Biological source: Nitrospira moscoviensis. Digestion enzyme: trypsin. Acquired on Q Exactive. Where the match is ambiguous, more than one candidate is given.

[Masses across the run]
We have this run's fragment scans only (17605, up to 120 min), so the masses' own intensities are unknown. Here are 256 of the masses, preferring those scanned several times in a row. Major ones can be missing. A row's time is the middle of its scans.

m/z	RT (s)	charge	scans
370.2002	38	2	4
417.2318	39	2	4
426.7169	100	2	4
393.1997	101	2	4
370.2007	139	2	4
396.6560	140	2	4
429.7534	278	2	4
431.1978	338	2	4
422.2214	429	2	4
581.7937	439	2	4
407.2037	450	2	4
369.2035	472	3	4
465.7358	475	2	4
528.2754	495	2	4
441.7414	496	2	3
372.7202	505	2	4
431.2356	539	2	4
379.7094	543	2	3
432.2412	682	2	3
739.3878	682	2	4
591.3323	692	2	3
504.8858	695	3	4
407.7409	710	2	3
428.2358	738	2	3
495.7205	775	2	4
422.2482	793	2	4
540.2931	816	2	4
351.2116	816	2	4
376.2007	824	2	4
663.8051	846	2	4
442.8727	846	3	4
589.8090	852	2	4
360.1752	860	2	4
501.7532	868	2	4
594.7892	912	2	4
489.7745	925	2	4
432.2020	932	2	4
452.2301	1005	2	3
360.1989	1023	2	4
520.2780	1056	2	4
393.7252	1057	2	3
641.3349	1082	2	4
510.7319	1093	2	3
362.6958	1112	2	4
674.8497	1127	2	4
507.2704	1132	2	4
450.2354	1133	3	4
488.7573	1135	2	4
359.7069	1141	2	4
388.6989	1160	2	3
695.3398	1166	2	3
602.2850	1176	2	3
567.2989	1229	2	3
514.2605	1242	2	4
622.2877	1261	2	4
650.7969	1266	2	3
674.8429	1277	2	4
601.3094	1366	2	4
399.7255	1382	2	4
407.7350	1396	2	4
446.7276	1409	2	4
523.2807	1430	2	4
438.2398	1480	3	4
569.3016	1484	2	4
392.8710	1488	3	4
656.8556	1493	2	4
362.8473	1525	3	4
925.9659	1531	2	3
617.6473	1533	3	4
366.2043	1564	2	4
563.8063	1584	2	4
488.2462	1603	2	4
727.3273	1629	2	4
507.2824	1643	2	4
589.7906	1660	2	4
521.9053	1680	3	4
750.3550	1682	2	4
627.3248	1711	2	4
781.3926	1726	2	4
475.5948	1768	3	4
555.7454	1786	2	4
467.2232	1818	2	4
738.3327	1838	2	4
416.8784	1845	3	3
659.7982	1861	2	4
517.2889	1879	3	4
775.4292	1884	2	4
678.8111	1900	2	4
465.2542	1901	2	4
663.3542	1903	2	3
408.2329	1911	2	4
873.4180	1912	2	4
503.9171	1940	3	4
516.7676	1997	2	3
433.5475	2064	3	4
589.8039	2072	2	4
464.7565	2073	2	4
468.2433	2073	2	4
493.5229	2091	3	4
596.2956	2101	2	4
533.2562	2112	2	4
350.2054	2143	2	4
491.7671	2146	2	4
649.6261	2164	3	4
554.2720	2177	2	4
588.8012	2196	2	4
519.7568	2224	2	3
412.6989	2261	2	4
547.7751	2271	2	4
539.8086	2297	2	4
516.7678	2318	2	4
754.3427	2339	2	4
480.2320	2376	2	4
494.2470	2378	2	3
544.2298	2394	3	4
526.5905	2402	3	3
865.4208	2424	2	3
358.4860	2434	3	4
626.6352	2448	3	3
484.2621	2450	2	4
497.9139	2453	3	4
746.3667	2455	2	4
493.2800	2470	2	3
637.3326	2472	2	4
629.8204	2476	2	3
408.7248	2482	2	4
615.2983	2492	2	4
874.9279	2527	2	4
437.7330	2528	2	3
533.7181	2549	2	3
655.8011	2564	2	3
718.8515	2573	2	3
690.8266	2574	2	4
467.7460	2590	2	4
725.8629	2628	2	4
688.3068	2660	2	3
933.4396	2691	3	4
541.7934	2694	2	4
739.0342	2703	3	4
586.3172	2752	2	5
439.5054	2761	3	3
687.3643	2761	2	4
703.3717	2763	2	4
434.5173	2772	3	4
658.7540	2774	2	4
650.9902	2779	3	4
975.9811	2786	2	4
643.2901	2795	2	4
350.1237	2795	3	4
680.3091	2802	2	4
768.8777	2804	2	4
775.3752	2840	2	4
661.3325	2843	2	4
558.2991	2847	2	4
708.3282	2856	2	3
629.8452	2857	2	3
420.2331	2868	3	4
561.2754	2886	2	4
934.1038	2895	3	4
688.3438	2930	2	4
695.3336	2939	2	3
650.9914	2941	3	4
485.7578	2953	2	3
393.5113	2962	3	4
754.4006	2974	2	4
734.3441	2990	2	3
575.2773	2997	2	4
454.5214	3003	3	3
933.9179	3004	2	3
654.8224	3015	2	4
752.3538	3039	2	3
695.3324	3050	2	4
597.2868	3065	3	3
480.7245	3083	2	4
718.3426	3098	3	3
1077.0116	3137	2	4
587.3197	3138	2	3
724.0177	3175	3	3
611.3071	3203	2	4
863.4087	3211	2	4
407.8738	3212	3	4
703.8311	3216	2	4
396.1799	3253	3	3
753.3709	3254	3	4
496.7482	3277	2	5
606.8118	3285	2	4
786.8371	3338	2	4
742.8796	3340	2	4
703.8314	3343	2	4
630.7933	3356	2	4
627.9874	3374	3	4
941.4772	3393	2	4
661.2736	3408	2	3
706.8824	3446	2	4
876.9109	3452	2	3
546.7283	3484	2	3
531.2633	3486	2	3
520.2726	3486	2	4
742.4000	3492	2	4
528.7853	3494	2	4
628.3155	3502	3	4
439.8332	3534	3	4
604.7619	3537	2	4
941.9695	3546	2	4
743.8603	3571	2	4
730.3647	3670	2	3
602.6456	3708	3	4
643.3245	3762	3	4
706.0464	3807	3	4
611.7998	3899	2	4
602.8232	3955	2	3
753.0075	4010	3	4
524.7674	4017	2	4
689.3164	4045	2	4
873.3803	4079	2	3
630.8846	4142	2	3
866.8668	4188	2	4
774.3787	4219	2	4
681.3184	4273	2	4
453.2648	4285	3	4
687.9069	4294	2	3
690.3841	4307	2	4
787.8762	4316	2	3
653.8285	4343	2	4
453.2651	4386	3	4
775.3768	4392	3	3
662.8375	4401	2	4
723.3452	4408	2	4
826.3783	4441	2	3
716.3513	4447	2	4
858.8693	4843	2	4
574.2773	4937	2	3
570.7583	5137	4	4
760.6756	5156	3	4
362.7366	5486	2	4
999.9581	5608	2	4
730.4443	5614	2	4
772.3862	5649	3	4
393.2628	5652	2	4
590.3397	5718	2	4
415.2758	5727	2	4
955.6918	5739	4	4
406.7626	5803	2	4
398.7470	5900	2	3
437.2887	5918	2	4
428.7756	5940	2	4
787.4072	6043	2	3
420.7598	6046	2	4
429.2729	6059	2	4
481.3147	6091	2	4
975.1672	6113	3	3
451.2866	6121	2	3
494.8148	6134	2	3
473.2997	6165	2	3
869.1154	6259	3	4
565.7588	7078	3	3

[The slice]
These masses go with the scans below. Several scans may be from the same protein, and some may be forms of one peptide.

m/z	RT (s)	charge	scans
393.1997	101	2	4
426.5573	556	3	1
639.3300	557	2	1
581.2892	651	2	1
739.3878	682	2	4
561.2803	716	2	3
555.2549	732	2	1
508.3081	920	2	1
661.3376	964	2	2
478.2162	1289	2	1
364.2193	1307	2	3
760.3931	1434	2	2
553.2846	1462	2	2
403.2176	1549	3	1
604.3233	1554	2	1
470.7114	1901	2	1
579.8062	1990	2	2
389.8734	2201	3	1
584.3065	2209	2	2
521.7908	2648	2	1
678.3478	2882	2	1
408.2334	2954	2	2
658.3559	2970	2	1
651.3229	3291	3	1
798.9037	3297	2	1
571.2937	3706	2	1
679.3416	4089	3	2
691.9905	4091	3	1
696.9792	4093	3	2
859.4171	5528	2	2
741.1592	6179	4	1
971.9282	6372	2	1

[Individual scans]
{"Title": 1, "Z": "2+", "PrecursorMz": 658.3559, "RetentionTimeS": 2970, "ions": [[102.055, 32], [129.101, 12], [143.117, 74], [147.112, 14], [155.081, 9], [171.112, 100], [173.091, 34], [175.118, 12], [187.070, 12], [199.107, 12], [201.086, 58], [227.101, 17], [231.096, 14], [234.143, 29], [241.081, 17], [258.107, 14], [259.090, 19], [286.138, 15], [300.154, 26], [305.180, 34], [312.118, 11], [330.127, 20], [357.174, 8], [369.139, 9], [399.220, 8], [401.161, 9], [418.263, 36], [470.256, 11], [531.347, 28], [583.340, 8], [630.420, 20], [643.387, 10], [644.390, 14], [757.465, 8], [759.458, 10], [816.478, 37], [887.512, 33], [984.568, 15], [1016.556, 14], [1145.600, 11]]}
Marked peaks:
147.112 y(1) +K
234.143 y(2) +S
305.180 y(3) +A
418.263 y(4) +L
531.347 y(5) +L
630.420 y(6) +V
759.458 y(7) +E
816.478 y(8) +G
887.512 y(9) +A
1016.556 y(10) +E
1145.600 y(11) +E
171.112 b(2) +VA
300.154 b(3) +E
129.101 y(1)-H2O
143.117 a(2)
173.091 int. AE-CO
187.070 int. GE
201.086 int. AE
231.096 int. EE-CO
241.081 int. EE-H2O
258.107 int. EAG
259.090 int. EE
286.138 int. GEV
312.118 int. AEE-H2O
330.127 int. AEE
357.174 int. AGEV
399.220 int. GEVL
401.161 int. AEEA
102.055 Imm-E
Candidate: VAEEAGEVLLASK, almost certain

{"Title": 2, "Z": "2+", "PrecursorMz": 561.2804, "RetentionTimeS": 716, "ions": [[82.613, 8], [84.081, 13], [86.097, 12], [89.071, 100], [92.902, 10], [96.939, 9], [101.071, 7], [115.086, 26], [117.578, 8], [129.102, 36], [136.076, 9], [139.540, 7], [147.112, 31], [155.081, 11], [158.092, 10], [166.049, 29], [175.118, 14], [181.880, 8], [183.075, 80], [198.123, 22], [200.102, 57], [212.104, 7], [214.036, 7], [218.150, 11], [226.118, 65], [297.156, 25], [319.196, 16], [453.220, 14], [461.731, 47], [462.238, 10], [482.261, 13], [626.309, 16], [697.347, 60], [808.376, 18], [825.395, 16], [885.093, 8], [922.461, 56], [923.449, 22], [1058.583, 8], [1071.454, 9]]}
Marked peaks:
147.112 y(1) +K
218.150 y(2) +A
319.196 y(3) +T
482.261 y(4) +Y
626.309 y(6) +GS
697.347 y(7) +A
825.395 y(8) +Q
922.461 y(9) +P
461.731 y(9)++
200.102 b(2) +AQ
297.156 b(3) +P
129.102 y(1)-H2O
808.376 y(8)-NH3
453.220 y(9)-NH3++
183.075 b(2)-NH3
198.123 int. QP-CO
226.118 int. QP
84.081 Imm-K-NH3
101.071 Imm-Q
136.076 Imm-Y
Candidate: AQPQAGSYTAK, almost certain

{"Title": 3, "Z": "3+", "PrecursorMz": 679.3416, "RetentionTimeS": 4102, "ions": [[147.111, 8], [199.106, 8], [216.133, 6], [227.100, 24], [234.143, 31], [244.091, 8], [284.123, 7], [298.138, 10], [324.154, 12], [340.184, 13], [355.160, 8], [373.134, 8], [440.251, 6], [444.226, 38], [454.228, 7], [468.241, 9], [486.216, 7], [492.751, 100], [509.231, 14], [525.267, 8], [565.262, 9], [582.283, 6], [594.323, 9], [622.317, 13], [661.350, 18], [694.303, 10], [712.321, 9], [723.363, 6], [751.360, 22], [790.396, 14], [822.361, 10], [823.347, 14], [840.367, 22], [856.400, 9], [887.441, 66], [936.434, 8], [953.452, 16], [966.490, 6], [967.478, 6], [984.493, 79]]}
Marked peaks:
147.111 y(1) +K
234.143 y(2) +S
661.350 y(6)
790.396 y(7) +E
887.441 y(8) +P
444.226 y(8)++
984.493 y(9) +P
492.751 y(9)++
355.160 b(4)
468.241 b(5) +L
582.283 b(6) +N
840.367 b(8) +EE
953.452 b(9) +I
216.133 y(2)-H2O
966.490 y(9)-H2O
967.478 y(9)-NH3
565.262 b(6)-NH3
694.303 b(7)-NH3
822.361 b(8)-H2O
823.347 b(8)-NH3
936.434 b(9)-NH3
199.106 int. PE-CO
227.100 int. PE
244.091 int. NE
284.123 int. GPE
298.138 int. PEA
324.154 int. PPE
340.184 int. PEL
373.134 int. NEE
454.228 int. PELN
486.216 int. ELNE
509.231 int. PPEAN
525.267 int. PEANL
622.317 int. PPEANL
Candidate: AGPELNEEIVPPEANLESK, almost certain

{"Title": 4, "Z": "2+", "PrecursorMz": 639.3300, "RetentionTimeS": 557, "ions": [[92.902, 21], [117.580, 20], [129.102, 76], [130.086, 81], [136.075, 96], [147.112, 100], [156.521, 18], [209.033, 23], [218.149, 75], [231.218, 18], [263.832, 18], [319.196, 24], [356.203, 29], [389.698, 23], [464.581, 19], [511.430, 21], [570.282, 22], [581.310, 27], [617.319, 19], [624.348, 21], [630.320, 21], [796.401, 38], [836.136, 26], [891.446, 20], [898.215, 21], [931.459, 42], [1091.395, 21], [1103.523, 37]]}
Compared with scan 2, the neutral mass is about 156.10 Da heavier. The peaks in common include that scan's y(1), y(2) and y(3). Shifted by that mass: that scan's b(2) to 356.203 (b(3) here).
Marked peaks:
147.112 y(1) +K
218.149 y(2) +A
319.196 y(3) +T
356.203 b(3) +RAQ
581.310 b(5) +PQ
796.401 b(8) +AGS
129.102 y(1)-H2O
130.086 y(1)-NH3
389.698 b(8)-H2O++
630.320 precursor-H2O++
136.075 Imm-Y
Candidate: RAQPQAGSYTAK, almost certain

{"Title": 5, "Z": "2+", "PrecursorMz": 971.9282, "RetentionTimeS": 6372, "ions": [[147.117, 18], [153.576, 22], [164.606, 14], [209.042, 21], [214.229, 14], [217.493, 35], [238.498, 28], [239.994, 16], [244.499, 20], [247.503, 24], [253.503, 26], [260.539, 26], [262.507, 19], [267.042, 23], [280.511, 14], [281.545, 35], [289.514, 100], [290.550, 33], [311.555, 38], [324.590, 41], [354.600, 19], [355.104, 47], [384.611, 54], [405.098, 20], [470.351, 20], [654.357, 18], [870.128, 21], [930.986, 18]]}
Marked peaks: nothing assigned
Candidate: none found

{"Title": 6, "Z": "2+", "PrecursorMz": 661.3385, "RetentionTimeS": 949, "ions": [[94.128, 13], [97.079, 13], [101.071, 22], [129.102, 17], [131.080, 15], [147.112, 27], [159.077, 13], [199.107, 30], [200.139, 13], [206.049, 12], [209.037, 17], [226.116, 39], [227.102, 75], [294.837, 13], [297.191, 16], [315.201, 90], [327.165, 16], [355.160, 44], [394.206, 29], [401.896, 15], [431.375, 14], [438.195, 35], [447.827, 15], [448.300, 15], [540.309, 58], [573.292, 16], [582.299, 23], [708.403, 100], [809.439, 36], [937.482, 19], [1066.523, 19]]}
Marked peaks:
147.112 y(1) +K
315.201 y(3) +PA
540.309 y(5) +PQ
708.403 y(7) +PA
809.439 y(8) +T
582.299 y(11)++ +PEQ
159.077 b(2) +SA
129.102 y(1)-H2O
200.139 y(2)-H2O
297.191 y(3)-H2O
573.292 y(11)-H2O++
131.080 a(2)
199.107 int. TP
226.116 int. PQ
227.102 int. PE
327.165 int. QTP
355.160 int. PEQ
394.206 int. PAPQ
101.071 Imm-Q
Candidate: SAPEQTPAPQPAK, almost certain

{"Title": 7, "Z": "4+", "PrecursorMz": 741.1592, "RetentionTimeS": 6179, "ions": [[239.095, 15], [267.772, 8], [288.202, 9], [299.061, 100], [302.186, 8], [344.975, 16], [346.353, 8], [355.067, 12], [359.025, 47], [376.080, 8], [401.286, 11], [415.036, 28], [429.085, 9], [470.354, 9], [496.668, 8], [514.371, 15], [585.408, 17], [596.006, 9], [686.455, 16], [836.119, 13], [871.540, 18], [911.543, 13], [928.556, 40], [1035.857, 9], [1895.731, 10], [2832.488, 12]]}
Marked peaks:
288.202 y(2) +IR
401.286 y(3) +I
514.371 y(4) +L
585.408 y(5) +A
686.455 y(6) +T
871.540 y(8) +GQ
928.556 y(9) +G
Candidate: AAFGSDVADLKPINFISATIGGQTALIIR at M+2, highly likely

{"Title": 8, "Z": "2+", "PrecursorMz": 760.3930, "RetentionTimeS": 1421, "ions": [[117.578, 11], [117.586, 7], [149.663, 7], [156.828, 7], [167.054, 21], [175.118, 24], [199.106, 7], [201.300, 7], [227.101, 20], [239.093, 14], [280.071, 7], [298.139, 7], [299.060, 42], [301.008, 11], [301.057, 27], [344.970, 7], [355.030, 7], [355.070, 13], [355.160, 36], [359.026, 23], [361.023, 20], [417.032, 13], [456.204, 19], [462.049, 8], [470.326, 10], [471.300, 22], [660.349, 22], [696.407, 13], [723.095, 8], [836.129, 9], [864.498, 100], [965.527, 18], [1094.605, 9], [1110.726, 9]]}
Marked peaks:
175.118 y(1) +R
471.300 y(4) +PAK
696.407 y(6) +PQ
864.498 y(8) +PA
965.527 y(9) +T
660.349 y(12)++ +PEQ
298.139 b(3) +[+42.0106]-SAP
355.160 int. PEQ
456.204 int. PEQT
Candidate: [+42.0106]-SAPEQTPAPQPAKR, highly likely

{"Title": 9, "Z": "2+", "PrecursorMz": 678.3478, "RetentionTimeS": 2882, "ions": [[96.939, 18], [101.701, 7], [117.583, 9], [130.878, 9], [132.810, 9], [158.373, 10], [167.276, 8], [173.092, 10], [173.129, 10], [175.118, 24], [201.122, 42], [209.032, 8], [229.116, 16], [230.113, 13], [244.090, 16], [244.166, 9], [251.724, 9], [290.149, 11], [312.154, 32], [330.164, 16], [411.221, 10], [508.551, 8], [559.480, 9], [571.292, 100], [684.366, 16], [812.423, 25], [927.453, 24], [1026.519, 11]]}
Marked peaks:
175.118 y(1) +R
571.292 y(6)
684.366 y(7) +I
812.423 y(8) +Q
927.453 y(9) +D
1026.519 y(10) +V
229.116 b(2) +DL
330.164 b(3) +T
312.154 b(3)-H2O
411.221 b(4)-H2O
201.122 a(2)
244.090 int. DQ
Candidate: DLTVDQIPAGNGR, almost certain

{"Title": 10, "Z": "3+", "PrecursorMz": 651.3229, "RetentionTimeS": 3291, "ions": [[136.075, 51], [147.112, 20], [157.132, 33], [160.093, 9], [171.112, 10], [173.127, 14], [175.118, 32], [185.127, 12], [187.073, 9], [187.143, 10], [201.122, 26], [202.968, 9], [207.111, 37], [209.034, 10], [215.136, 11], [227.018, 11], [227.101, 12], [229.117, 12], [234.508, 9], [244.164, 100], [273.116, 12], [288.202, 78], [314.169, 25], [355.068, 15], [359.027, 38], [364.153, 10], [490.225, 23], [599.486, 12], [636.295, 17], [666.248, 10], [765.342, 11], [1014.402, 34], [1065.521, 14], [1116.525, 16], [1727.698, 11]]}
Marked peaks: nothing assigned
Candidate: unknown

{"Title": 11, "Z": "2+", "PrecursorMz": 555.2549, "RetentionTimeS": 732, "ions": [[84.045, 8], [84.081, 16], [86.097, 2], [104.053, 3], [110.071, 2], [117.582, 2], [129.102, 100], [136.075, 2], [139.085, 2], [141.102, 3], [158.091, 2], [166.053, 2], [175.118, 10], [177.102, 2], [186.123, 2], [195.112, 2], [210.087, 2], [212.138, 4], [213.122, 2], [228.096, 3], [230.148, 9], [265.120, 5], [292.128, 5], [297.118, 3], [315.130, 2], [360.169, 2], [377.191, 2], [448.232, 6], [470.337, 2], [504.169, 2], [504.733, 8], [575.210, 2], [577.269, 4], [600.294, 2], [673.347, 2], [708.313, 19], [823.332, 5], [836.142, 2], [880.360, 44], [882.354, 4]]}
Marked peaks:
175.118 y(1) +R
377.191 y(3) +AM
448.232 y(4) +A
577.269 y(5) +E
708.313 y(6) +M
823.332 y(7) +D
880.360 y(8) +G
504.733 y(9)++ +K
230.148 b(2) +TK
158.091 y(1)-NH3
360.169 y(3)-NH3
212.138 b(2)-H2O
213.122 b(2)-NH3
84.045 Imm-E-H2O
84.081 Imm-K-NH3
104.053 Imm-M
Candidate: TKGDMEAAMR, almost certain

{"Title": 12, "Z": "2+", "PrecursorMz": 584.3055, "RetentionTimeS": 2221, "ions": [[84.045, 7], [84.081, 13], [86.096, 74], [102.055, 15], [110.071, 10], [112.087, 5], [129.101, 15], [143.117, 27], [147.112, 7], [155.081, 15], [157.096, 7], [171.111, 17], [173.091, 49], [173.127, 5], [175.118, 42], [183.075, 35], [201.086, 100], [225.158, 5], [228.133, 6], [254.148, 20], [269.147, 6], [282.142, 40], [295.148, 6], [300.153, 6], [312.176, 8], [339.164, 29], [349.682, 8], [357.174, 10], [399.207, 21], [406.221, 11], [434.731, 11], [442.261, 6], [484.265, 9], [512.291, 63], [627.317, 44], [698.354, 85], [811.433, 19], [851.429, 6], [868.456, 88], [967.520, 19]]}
Marked peaks:
175.118 y(1) +R
312.176 y(2) +H
399.207 y(3) +S
512.291 y(4) +L
627.317 y(5) +D
698.354 y(6) +A
349.682 y(6)++
811.433 y(7) +L
406.221 y(7)++
868.456 y(8) +G
434.731 y(8)++
967.520 y(9) +V
484.265 y(9)++
201.086 b(2) +EA
300.153 b(3) +V
357.174 b(4) +G
295.148 y(2)-NH3
851.429 y(8)-NH3
183.075 b(2)-H2O
282.142 b(3)-H2O
339.164 b(4)-H2O
102.055 a(1)
173.091 a(2)
129.101 int. VG-CO
143.117 int. AV-CO
157.096 int. VG
171.111 int. AV
228.133 int. AVG
84.045 Imm-E-H2O
86.096 Imm-L/I
110.071 Imm-H
112.087 Imm-R-NH3
Candidate: EAVGLADLSHR, almost certain

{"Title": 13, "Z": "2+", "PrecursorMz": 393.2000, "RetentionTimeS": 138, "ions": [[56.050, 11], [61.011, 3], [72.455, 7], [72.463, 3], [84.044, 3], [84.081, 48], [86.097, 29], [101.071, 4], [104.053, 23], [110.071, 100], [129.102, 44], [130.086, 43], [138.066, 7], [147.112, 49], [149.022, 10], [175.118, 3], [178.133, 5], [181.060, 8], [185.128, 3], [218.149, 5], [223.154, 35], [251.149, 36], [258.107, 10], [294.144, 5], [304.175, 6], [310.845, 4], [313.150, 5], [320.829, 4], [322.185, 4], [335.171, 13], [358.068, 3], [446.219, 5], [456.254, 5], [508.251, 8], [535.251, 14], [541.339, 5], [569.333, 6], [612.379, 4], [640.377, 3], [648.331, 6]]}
Marked peaks:
147.112 y(1) +K
335.171 y(3) +GM
535.251 y(5) +AE
648.331 y(6) +L
251.149 b(2) +HL
322.185 b(3) +A
508.251 b(5) +EG
129.102 y(1)-H2O
130.086 y(1)-NH3
304.175 b(3)-H2O
223.154 a(2)
185.128 int. LA
258.107 int. AEG
84.044 Imm-E-H2O
84.081 Imm-K-NH3
86.097 Imm-L/I
104.053 Imm-M
110.071 Imm-H
Candidate: HLAEGMK, almost certain

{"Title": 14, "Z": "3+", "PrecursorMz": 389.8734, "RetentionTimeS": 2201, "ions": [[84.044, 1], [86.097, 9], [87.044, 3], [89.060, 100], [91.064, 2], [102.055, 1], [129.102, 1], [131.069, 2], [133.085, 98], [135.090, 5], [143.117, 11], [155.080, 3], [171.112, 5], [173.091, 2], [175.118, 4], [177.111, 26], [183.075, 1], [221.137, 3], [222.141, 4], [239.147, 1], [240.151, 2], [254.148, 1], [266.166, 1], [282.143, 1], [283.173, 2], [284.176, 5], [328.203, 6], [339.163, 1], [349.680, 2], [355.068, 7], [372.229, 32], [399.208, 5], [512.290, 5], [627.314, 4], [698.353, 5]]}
The same neutral mass as scan 12, at another charge and at about the same time. The peaks in common include scan 12's y(1), y(3), y(4), y(5), y(6) and y(6)++.
Marked peaks:
175.118 y(1) +R
399.208 y(3) +SH
512.290 y(4) +L
627.314 y(5) +D
698.353 y(6) +A
349.680 y(6)++
183.075 b(2)-H2O
282.143 b(3)-H2O
339.163 b(4)-H2O
102.055 a(1)
173.091 a(2)
84.044 Imm-E-H2O
86.097 Imm-L/I
Candidate: EAVGLADLSHR, highly likely

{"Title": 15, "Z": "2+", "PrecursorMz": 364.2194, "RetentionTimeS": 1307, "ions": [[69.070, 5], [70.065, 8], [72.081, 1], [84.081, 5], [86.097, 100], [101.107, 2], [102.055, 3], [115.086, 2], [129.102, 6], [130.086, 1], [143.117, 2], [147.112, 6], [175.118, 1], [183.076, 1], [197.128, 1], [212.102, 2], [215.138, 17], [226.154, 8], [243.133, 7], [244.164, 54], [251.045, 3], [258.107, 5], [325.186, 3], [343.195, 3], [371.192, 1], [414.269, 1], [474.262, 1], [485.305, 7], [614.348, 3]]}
Marked peaks:
147.112 y(1) +K
244.164 y(2) +P
414.269 y(4) +GI
485.305 y(5) +A
614.348 y(6) +E
243.133 b(2) +IE
371.192 b(4) +AG
129.102 y(1)-H2O
130.086 y(1)-NH3
226.154 y(2)-H2O
215.138 a(2)
343.195 a(4)
258.107 int. EAG
70.065 Imm-P
84.081 Imm-K-NH3
86.097 Imm-L/I
101.107 Imm-K
102.055 Imm-E
Candidate: IEAGIPK, almost certain

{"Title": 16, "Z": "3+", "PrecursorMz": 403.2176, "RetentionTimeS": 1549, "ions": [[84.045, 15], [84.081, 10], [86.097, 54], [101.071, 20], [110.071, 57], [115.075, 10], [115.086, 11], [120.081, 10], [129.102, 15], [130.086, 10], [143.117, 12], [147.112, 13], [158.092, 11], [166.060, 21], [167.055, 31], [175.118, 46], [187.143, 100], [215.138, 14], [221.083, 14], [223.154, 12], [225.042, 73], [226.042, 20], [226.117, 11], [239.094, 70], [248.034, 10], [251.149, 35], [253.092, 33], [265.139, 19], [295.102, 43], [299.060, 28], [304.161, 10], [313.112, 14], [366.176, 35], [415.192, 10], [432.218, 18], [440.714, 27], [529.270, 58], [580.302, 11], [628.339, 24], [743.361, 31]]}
Marked peaks:
175.118 y(1) +R
304.161 y(2) +E
432.218 y(3) +Q
529.270 y(4) +P
265.139 y(4)++
628.339 y(5) +V
743.361 y(6) +D
440.714 y(7)++ +H
215.138 b(2) +TI
580.302 b(5) +IHD
158.092 y(1)-NH3
415.192 y(3)-NH3
187.143 a(2)
223.154 int. IH-CO
226.117 int. PQ
251.149 int. IH
253.092 int. HD
366.176 int. IHD
84.045 Imm-E-H2O
86.097 Imm-L/I
101.071 Imm-Q
110.071 Imm-H
Candidate: TIIHDVPQER, almost certain

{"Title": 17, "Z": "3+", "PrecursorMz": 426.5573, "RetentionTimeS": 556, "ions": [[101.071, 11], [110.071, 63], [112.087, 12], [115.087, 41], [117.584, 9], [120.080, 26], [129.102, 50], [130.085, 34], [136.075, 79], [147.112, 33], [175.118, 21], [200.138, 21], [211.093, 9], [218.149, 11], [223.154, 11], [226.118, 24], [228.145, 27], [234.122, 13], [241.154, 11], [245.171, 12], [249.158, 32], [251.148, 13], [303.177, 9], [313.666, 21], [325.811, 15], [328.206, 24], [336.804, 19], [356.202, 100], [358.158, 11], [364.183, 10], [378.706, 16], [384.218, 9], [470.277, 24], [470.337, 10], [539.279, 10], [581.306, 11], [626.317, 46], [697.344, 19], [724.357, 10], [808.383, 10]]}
Same neutral mass as scan 4, at another charge and at about the same time. The peaks in common include that scan's b(3), b(5), y(1) and y(2).
Marked peaks:
147.112 y(1) +K
218.149 y(2) +A
626.317 y(6)
313.666 y(6)++
697.344 y(7) +A
228.145 b(2) +RA
356.202 b(3) +Q
581.306 b(5) +PQ
129.102 y(1)-H2O
130.085 y(1)-NH3
200.138 y(2)-H2O
808.383 y(8)-NH3
328.206 a(3)
226.118 int. QP
101.071 Imm-Q
112.087 Imm-R-NH3
136.075 Imm-Y
Candidate: RAQPQAGSYTAK, almost certain

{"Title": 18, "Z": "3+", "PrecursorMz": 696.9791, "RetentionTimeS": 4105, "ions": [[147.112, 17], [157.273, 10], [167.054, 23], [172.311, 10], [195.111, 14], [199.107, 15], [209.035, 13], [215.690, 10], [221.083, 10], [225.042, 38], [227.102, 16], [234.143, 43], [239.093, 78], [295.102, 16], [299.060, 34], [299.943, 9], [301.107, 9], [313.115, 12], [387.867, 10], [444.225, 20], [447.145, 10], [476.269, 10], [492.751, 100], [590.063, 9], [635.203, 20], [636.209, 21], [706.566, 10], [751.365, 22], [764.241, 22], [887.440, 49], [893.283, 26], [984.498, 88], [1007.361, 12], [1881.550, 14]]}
Marked peaks:
147.112 y(1) +K
234.143 y(2) +S
476.269 y(4) +LE
887.440 y(8)
444.225 y(8)++
984.498 y(9) +P
492.751 y(9)++
635.203 b(6)
764.241 b(7) +E
893.283 b(8) +E
195.111 int. PP
199.107 int. PE-CO
227.102 int. PE
Candidate: AGPELNEEIVPPEANLESK, carrying an iron(III) ion in place of three protons (+52.911 Da) at an undetermined site, about even

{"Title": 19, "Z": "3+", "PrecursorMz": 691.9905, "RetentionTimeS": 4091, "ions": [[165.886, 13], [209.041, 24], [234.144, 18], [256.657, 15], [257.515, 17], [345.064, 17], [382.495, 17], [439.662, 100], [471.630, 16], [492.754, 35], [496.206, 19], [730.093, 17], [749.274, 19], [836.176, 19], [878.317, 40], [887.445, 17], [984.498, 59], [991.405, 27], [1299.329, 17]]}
Marked peaks:
234.144 y(2) +SK
887.445 y(8)
984.498 y(9) +P
492.754 y(9)++
749.274 b(7)
878.317 b(8) +E
991.405 b(9) +I
Candidate: AGPELNEEIVPPEANLESK plus a calcium ion in place of two protons (+37.947 Da), site not determined, about even

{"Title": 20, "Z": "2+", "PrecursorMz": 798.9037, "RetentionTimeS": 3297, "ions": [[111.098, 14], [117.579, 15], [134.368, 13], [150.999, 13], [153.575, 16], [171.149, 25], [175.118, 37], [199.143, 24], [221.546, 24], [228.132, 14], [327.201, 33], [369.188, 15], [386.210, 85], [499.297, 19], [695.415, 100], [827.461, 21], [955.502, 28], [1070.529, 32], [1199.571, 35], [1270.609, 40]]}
Marked peaks:
175.118 y(1) +R
386.210 y(3) +PN
499.297 y(4) +L
695.415 y(6) +PV
955.502 y(8) +EM
1070.529 y(9) +D
1199.571 y(10) +E
1270.609 y(11) +A
199.143 b(2) +VV
327.201 b(3) +Q
369.188 y(3)-NH3
171.149 a(2)
228.132 int. VQ
Candidate: VVQAEDEMPVLPNR, almost certain

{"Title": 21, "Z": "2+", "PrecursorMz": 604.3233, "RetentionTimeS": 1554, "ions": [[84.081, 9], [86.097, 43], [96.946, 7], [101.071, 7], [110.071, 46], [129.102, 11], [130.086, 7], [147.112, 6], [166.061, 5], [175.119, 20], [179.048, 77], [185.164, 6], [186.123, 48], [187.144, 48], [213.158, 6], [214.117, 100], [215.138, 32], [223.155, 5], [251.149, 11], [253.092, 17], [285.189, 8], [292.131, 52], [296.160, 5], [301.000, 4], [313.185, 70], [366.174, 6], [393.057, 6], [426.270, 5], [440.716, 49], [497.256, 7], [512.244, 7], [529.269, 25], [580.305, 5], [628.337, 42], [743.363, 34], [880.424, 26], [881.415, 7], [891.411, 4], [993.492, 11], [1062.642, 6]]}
The same neutral mass as scan 16, in a different charge state and at about the same time. The peaks in common include scan 16's b(2), b(5), y(1), y(4), y(5), y(6) and y(7)++.
Marked peaks:
175.119 y(1) +R
529.269 y(4) +PQE
628.337 y(5) +V
743.363 y(6) +D
880.424 y(7) +H
440.716 y(7)++
497.256 y(8)++ +I
215.138 b(2) +TI
580.305 b(5) +IHD
512.244 y(4)-NH3
187.144 a(2)
223.155 int. IH-CO
251.149 int. IH
253.092 int. HD
366.174 int. IHD
86.097 Imm-L/I
101.071 Imm-Q
110.071 Imm-H
Candidate: TIIHDVPQER, almost certain

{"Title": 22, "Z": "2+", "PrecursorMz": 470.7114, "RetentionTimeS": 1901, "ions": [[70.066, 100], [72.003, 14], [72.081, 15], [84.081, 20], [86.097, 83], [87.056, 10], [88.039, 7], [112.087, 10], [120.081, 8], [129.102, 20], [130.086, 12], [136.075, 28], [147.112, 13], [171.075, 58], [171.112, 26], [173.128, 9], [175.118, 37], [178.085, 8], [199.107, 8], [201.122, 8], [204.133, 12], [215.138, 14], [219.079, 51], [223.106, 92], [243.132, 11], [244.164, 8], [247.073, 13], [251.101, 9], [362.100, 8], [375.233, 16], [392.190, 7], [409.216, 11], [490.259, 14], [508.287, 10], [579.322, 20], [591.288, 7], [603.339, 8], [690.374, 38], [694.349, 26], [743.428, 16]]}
Marked peaks:
175.118 y(1) +R
409.216 y(3) +YA
508.287 y(4) +V
579.322 y(5) +A
694.349 y(6) +D
247.073 b(2) +DM
362.100 b(3) +D
392.190 y(3)-NH3
88.039 a(1)
219.079 a(2)
72.081 Imm-V
112.087 Imm-R-NH3
136.075 Imm-Y
Candidate: DMDAVYAR, almost certain

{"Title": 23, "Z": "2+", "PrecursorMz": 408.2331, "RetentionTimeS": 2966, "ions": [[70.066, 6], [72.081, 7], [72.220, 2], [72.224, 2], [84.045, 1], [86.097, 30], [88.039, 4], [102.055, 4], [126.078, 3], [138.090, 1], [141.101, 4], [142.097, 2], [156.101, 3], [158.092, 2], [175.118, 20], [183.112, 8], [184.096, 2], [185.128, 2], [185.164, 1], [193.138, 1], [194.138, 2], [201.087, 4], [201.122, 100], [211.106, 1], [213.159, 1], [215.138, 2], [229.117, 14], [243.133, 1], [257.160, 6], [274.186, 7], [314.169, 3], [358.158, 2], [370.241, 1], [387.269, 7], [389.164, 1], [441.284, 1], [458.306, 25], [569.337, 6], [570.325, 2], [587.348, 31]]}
Marked peaks:
175.118 y(1) +R
274.186 y(2) +V
387.269 y(3) +L
458.306 y(4) +A
587.348 y(5) +E
229.117 b(2) +DL
358.158 b(3) +E
158.092 y(1)-NH3
257.160 y(2)-NH3
370.241 y(3)-NH3
441.284 y(4)-NH3
569.337 y(5)-H2O
570.325 y(5)-NH3
211.106 b(2)-H2O
88.039 a(1)
201.122 a(2)
185.128 int. AL
185.164 int. LV-CO
201.087 int. EA
213.159 int. LV
215.138 int. LE-CO
243.133 int. LE
314.169 int. LEA
72.081 Imm-V
84.045 Imm-E-H2O
86.097 Imm-L/I
102.055 Imm-E
Candidate: DLEALVR, almost certain

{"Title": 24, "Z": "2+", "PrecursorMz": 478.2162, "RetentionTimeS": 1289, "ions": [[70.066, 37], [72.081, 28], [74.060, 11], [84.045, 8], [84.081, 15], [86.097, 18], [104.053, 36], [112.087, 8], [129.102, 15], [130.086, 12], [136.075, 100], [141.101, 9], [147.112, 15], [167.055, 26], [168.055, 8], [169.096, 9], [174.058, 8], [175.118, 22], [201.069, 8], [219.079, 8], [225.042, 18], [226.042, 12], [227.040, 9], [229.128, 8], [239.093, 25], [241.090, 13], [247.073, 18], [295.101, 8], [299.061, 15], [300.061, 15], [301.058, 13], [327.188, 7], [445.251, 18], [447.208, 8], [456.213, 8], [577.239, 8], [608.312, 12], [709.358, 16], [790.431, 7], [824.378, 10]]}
Marked peaks:
175.118 y(1) +R
445.251 y(4) +GNV
608.312 y(5) +Y
709.358 y(6) +T
824.378 y(7) +D
247.073 b(2) +MD
219.079 a(2)
72.081 Imm-V
74.060 Imm-T
104.053 Imm-M
112.087 Imm-R-NH3
136.075 Imm-Y
Candidate: MDTYGNVR, almost certain

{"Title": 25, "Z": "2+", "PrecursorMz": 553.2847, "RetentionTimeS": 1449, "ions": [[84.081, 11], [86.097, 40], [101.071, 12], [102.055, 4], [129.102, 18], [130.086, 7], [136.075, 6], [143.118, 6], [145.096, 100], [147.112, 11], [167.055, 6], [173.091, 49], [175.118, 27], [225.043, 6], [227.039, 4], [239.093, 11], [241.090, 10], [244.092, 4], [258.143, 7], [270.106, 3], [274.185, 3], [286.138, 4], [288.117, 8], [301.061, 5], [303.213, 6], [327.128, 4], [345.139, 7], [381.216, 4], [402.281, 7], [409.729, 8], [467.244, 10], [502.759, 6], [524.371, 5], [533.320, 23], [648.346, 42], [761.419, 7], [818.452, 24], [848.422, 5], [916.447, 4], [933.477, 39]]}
Marked peaks:
175.118 y(1) +R
303.213 y(2) +K
402.281 y(3) +V
533.320 y(4) +M
648.346 y(5) +D
381.216 y(6)++ +I
818.452 y(7) +G
409.729 y(7)++
933.477 y(8) +D
467.244 y(8)++
502.759 y(9)++ +A
173.091 b(2) +TA
288.117 b(3) +D
345.139 b(4) +G
916.447 y(8)-NH3
270.106 b(3)-H2O
327.128 b(4)-H2O
145.096 a(2)
244.092 int. ADG
286.138 int. DGI
84.081 Imm-K-NH3
86.097 Imm-L/I
Candidate: TADGIDMVKR, almost certain

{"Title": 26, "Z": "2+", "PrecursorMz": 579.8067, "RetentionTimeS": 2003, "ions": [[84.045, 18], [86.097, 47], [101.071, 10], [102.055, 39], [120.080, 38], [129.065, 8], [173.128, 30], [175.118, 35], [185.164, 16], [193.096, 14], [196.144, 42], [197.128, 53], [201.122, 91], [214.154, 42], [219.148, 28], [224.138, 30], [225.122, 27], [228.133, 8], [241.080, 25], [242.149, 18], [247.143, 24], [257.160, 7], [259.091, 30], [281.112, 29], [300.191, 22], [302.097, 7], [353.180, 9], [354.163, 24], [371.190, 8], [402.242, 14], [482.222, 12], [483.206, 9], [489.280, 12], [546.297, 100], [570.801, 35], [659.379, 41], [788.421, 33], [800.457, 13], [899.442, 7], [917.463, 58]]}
Marked peaks:
175.118 y(1) +R
402.242 y(4) +GAV
489.280 y(5) +S
546.297 y(6) +G
659.379 y(7) +I
788.421 y(8) +E
917.463 y(9) +E
242.149 b(2) +QL
371.190 b(3) +E
257.160 y(2)-NH3
224.138 b(2)-H2O
225.122 b(2)-NH3
353.180 b(3)-H2O
354.163 b(3)-NH3
482.222 b(4)-H2O
483.206 b(4)-NH3
101.071 a(1)
214.154 a(2)
570.801 precursor-H2O++
129.065 int. GA
228.133 int. GAV
241.080 int. EE-H2O
259.091 int. EE
84.045 Imm-E-H2O
86.097 Imm-L/I
102.055 Imm-E
Candidate: QLEEIGSGAVR, almost certain

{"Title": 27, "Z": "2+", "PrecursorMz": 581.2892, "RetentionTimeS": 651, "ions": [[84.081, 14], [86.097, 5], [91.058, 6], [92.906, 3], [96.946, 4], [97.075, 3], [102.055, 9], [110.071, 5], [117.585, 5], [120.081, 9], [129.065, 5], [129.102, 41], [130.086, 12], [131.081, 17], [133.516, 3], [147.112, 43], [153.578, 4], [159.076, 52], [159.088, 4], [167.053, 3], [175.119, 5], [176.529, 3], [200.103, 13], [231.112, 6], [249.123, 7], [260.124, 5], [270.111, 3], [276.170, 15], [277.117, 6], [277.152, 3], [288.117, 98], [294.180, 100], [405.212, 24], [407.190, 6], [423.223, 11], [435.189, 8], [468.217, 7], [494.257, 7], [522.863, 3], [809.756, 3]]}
Marked peaks: nothing assigned
Candidate: no reliable match

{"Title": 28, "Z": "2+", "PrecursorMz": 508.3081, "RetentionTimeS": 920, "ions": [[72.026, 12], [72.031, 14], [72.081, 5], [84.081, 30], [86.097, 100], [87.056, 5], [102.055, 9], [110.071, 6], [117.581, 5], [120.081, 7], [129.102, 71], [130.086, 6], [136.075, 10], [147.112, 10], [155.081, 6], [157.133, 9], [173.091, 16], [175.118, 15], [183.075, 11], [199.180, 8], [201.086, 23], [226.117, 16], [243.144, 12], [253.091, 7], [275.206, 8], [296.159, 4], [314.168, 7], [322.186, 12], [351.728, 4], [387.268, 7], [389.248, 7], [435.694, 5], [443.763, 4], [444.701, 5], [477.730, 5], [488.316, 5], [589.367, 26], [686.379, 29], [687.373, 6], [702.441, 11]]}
Marked peaks:
147.112 y(1) +K
275.206 y(2) +K
389.248 y(3) +N
488.316 y(4) +V
589.367 y(5) +T
702.441 y(6) +I
351.728 y(6)++
201.086 b(2) +EA
314.168 b(3) +L
129.102 y(1)-H2O
130.086 y(1)-NH3
183.075 b(2)-H2O
296.159 b(3)-H2O
102.055 a(1)
173.091 a(2)
243.144 int. NK
72.081 Imm-V
84.081 Imm-K-NH3
86.097 Imm-L/I
87.056 Imm-N
Candidate: EALITVNKK, almost certain

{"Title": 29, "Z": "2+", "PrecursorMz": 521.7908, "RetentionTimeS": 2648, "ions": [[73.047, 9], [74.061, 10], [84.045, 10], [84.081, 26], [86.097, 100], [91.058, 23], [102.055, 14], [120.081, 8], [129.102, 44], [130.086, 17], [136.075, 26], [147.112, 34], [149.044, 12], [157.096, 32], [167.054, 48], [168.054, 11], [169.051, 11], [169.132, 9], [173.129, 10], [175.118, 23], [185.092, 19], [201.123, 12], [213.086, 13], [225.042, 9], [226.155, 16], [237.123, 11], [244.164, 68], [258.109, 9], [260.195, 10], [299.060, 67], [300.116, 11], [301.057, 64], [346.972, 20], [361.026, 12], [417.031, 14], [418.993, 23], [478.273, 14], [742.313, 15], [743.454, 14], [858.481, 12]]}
Marked peaks:
147.112 y(1) +K
260.195 y(2) +I
743.454 y(7)
858.481 y(8) +D
478.273 y(9)++ +P
185.092 b(2) +SP
300.116 b(3) +D
129.102 y(1)-H2O
130.086 y(1)-NH3
157.096 a(2)
258.109 int. DAA
84.045 Imm-E-H2O
84.081 Imm-K-NH3
86.097 Imm-L/I
102.055 Imm-E
Candidate: SPDAALEVIK, almost certain

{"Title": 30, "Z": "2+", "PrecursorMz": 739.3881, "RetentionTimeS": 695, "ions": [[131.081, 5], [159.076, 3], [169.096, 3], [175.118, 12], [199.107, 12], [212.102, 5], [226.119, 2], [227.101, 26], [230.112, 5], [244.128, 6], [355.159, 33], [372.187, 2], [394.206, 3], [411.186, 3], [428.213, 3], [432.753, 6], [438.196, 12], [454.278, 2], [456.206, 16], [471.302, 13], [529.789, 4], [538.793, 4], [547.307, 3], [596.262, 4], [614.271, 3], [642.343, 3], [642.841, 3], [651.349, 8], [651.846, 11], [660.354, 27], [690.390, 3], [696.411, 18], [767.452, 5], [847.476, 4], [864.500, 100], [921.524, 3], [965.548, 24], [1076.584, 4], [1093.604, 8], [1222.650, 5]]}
Against scan 8, this peptide measures about 42.01 Da lighter. Shared peaks include scan 8's y(1), y(4), y(6), y(8), y(9) and y(12)++.
Marked peaks:
175.118 y(1) +R
471.302 y(4) +PAK
696.411 y(6) +PQ
767.452 y(7) +A
864.500 y(8) +P
432.753 y(8)++
965.548 y(9) +T
1093.604 y(10) +Q
547.307 y(10)++
1222.650 y(11) +E
660.354 y(12)++ +P
159.076 b(2) +SA
614.271 b(6)
454.278 y(4)-NH3
847.476 y(8)-NH3
1076.584 y(10)-NH3
538.793 y(10)-NH3++
651.349 y(12)-H2O++
651.846 y(12)-NH3++
596.262 b(6)-H2O
131.081 a(2)
169.096 int. AP
199.107 int. TP
212.102 int. QT-H2O
226.119 int. PQ
227.101 int. PE
230.112 int. QT
355.159 int. PEQ
394.206 int. PAPQ
456.206 int. PEQT
Candidate: SAPEQTPAPQPAKR, almost certain

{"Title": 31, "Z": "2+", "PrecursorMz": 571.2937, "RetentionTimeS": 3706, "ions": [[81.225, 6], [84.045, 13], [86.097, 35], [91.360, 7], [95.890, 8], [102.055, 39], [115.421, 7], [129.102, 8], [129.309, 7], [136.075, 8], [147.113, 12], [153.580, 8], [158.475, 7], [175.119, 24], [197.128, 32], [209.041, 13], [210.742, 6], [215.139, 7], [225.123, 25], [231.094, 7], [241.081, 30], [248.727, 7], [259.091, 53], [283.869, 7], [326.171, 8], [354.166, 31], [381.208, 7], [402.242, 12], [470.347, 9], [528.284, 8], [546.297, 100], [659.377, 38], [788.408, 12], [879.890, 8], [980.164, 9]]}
Relative to scan 26, the neutral mass is about 17.03 Da lighter. Shared peaks include that scan's y(1), y(4), y(6) and y(7). Shifted by that mass: scan 26's b(2) to 225.123, b(3) to 354.166.
Marked peaks:
175.119 y(1) +R
402.242 y(4) +GAV
546.297 y(6) +GS
659.377 y(7) +I
225.123 b(2) +[-17.0265]-QL
354.166 b(3) +E
528.284 y(6)-H2O
84.045 a(1)
197.128 a(2)
326.171 a(3)
241.081 int. EE-H2O
259.091 int. EE
86.097 Imm-L/I
102.055 Imm-E
Candidate: [-17.0265]-QLEEIGSGAVR, almost certain

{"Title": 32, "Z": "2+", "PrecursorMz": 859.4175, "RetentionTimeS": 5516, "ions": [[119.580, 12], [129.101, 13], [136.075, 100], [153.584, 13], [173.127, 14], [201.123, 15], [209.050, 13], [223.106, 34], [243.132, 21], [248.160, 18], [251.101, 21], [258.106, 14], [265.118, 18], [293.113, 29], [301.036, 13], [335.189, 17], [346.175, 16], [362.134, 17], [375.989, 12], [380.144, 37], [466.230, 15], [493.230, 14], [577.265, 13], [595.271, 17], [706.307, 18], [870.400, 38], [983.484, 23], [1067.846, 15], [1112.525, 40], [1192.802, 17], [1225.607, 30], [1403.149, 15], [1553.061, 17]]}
Marked peaks:
248.160 y(2) +TK
335.189 y(3) +S
466.230 y(4) +M
595.271 y(5) +E
870.400 y(7) +FQ
983.484 y(8) +L
1112.525 y(9) +E
1225.607 y(10) +L
201.123 b(2) +IS
493.230 b(4) +YE
129.101 y(1)-H2O
577.265 y(5)-H2O
706.307 y(6)-NH3
346.175 b(3)-H2O
173.127 a(2)
223.106 int. SY-CO
243.132 int. EL
251.101 int. SY
258.106 int. QE
265.118 int. YE-CO
293.113 int. YE
362.134 int. SYE-H2O
380.144 int. SYE
136.075 Imm-Y
Candidate: ISYELELFQEMSTK, almost certain

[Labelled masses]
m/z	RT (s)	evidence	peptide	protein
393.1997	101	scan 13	HLAEGMK	Cell division protein ZapA (A0A0K2GIV8)
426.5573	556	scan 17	RAQPQAGSYTAK	hisI
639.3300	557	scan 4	RAQPQAGSYTAK	hisI
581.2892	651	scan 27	not assigned	-
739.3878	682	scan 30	SAPEQTPAPQPAKR	cld2
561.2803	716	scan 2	AQPQAGSYTAK	hisI
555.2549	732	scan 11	TKGDMEAAMR	Na+-translocating membrane potential-generating system MpsC domain-containing protein (A0A0K2GJU0)
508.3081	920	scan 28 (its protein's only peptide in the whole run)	EALITVNKK	MoaD/ThiS family protein (A0A0K2GBG1) (rests on one peptide)
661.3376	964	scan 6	SAPEQTPAPQPAK	cld2
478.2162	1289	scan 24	MDTYGNVR	Putative Aminomethyltransferase, glycine cleavage system T protein (A0A0K2G8U3)
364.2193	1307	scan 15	IEAGIPK	Putative Aminomethyltransferase, glycine cleavage system T protein (A0A0K2G8U3)
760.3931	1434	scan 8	[+42.0106]-SAPEQTPAPQPAKR	cld2
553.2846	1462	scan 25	TADGIDMVKR	Na+-translocating membrane potential-generating system MpsC domain-containing protein (A0A0K2GJU0)
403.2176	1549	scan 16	TIIHDVPQER	Glycoside hydrolase, family 57 (A0A0K2GH10)
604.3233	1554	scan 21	TIIHDVPQER	Glycoside hydrolase, family 57 (A0A0K2GH10)
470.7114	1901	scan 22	DMDAVYAR	Malto-oligosyltrehalose synthase (A0A0K2GH20)
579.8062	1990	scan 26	QLEEIGSGAVR	Glycoside hydrolase, family 57 (A0A0K2GH10)
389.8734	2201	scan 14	EAVGLADLSHR	Putative Aminomethyltransferase, glycine cleavage system T protein (A0A0K2G8U3)
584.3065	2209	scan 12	EAVGLADLSHR	Putative Aminomethyltransferase, glycine cleavage system T protein (A0A0K2G8U3)
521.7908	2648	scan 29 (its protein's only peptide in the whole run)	SPDAALEVIK	Putative Transcriptional regulator, Crp/Fnr family (A0A0K2GF65) (rests on one peptide)
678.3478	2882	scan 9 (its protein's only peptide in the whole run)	DLTVDQIPAGNGR	Type II secretion system protein GspN (A0A0K2GCE7) (rests on one peptide)
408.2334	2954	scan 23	DLEALVR	Na+-translocating membrane potential-generating system MpsC domain-containing protein (A0A0K2GJU0)
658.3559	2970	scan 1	VAEEAGEVLLASK	hisI
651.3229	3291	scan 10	not assigned	-
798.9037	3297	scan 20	VVQAEDEMPVLPNR	protein-glutamate O-methyltransferase (A0A0K2GH53)
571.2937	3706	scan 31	[-17.0265]-QLEEIGSGAVR	Glycoside hydrolase, family 57 (A0A0K2GH10)
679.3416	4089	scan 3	AGPELNEEIVPPEANLESK	Putative Aminomethyltransferase, glycine cleavage system T protein (A0A0K2G8U3)
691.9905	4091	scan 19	AGPELNEEIVPPEANLESK with a calcium ion in place of two protons (+37.947 Da) (unlocalised) (only a guess)	Putative Aminomethyltransferase, glycine cleavage system T protein (A0A0K2G8U3), if the peptide is right
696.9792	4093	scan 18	AGPELNEEIVPPEANLESK + an iron(III) ion in place of three protons (+52.911 Da) (site open) (only a guess)	Putative Aminomethyltransferase, glycine cleavage system T protein (A0A0K2G8U3), if the peptide is right
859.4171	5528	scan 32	ISYELELFQEMSTK	cld2
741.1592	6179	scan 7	AAFGSDVADLKPINFISATIGGQTALIIR at M+2	Putative Aminomethyltransferase, glycine cleavage system T protein (A0A0K2G8U3)
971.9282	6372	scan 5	not assigned	-

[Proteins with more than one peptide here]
- Scans 1, 2, 4 and 17: 3 peptides of Histidine biosynthesis bifunctional protein HisIE (hisI, A0A0K2G8U1). These scans cover residues 137-148 and 161-173 of its 230 residues.
- Scans 3, 7, 12, 14, 15 and 24: 5 peptides of Putative Aminomethyltransferase, glycine cleavage system T protein (NITMOv2_0944, A0A0K2G8U3). These scans cover residues 55-65, 171-199, 246-271 and 289-296 of its 373 residues. Scans 18 and 19 may belong here too.
- Scans 6, 8, 30 and 32: 3 peptides of Chlorite dismutase (cld2, A0A0K2GDB5). These scans cover residues 2-15 and 76-89 of its 240 residues.
- Scans 11, 23 and 25: 3 peptides of Na+-translocating membrane potential-generating system MpsC domain-containing protein (NITMOv2_4852, A0A0K2GJU0). These scans cover residues 6-15, 60-69 and 117-123 of its 123 residues.
- Scans 16, 21, 26 and 31: 2 peptides of Glycoside hydrolase, family 57 (NITMOv2_3743, A0A0K2GH10). These scans cover residues 64-74 and 365-374 of its 733 residues.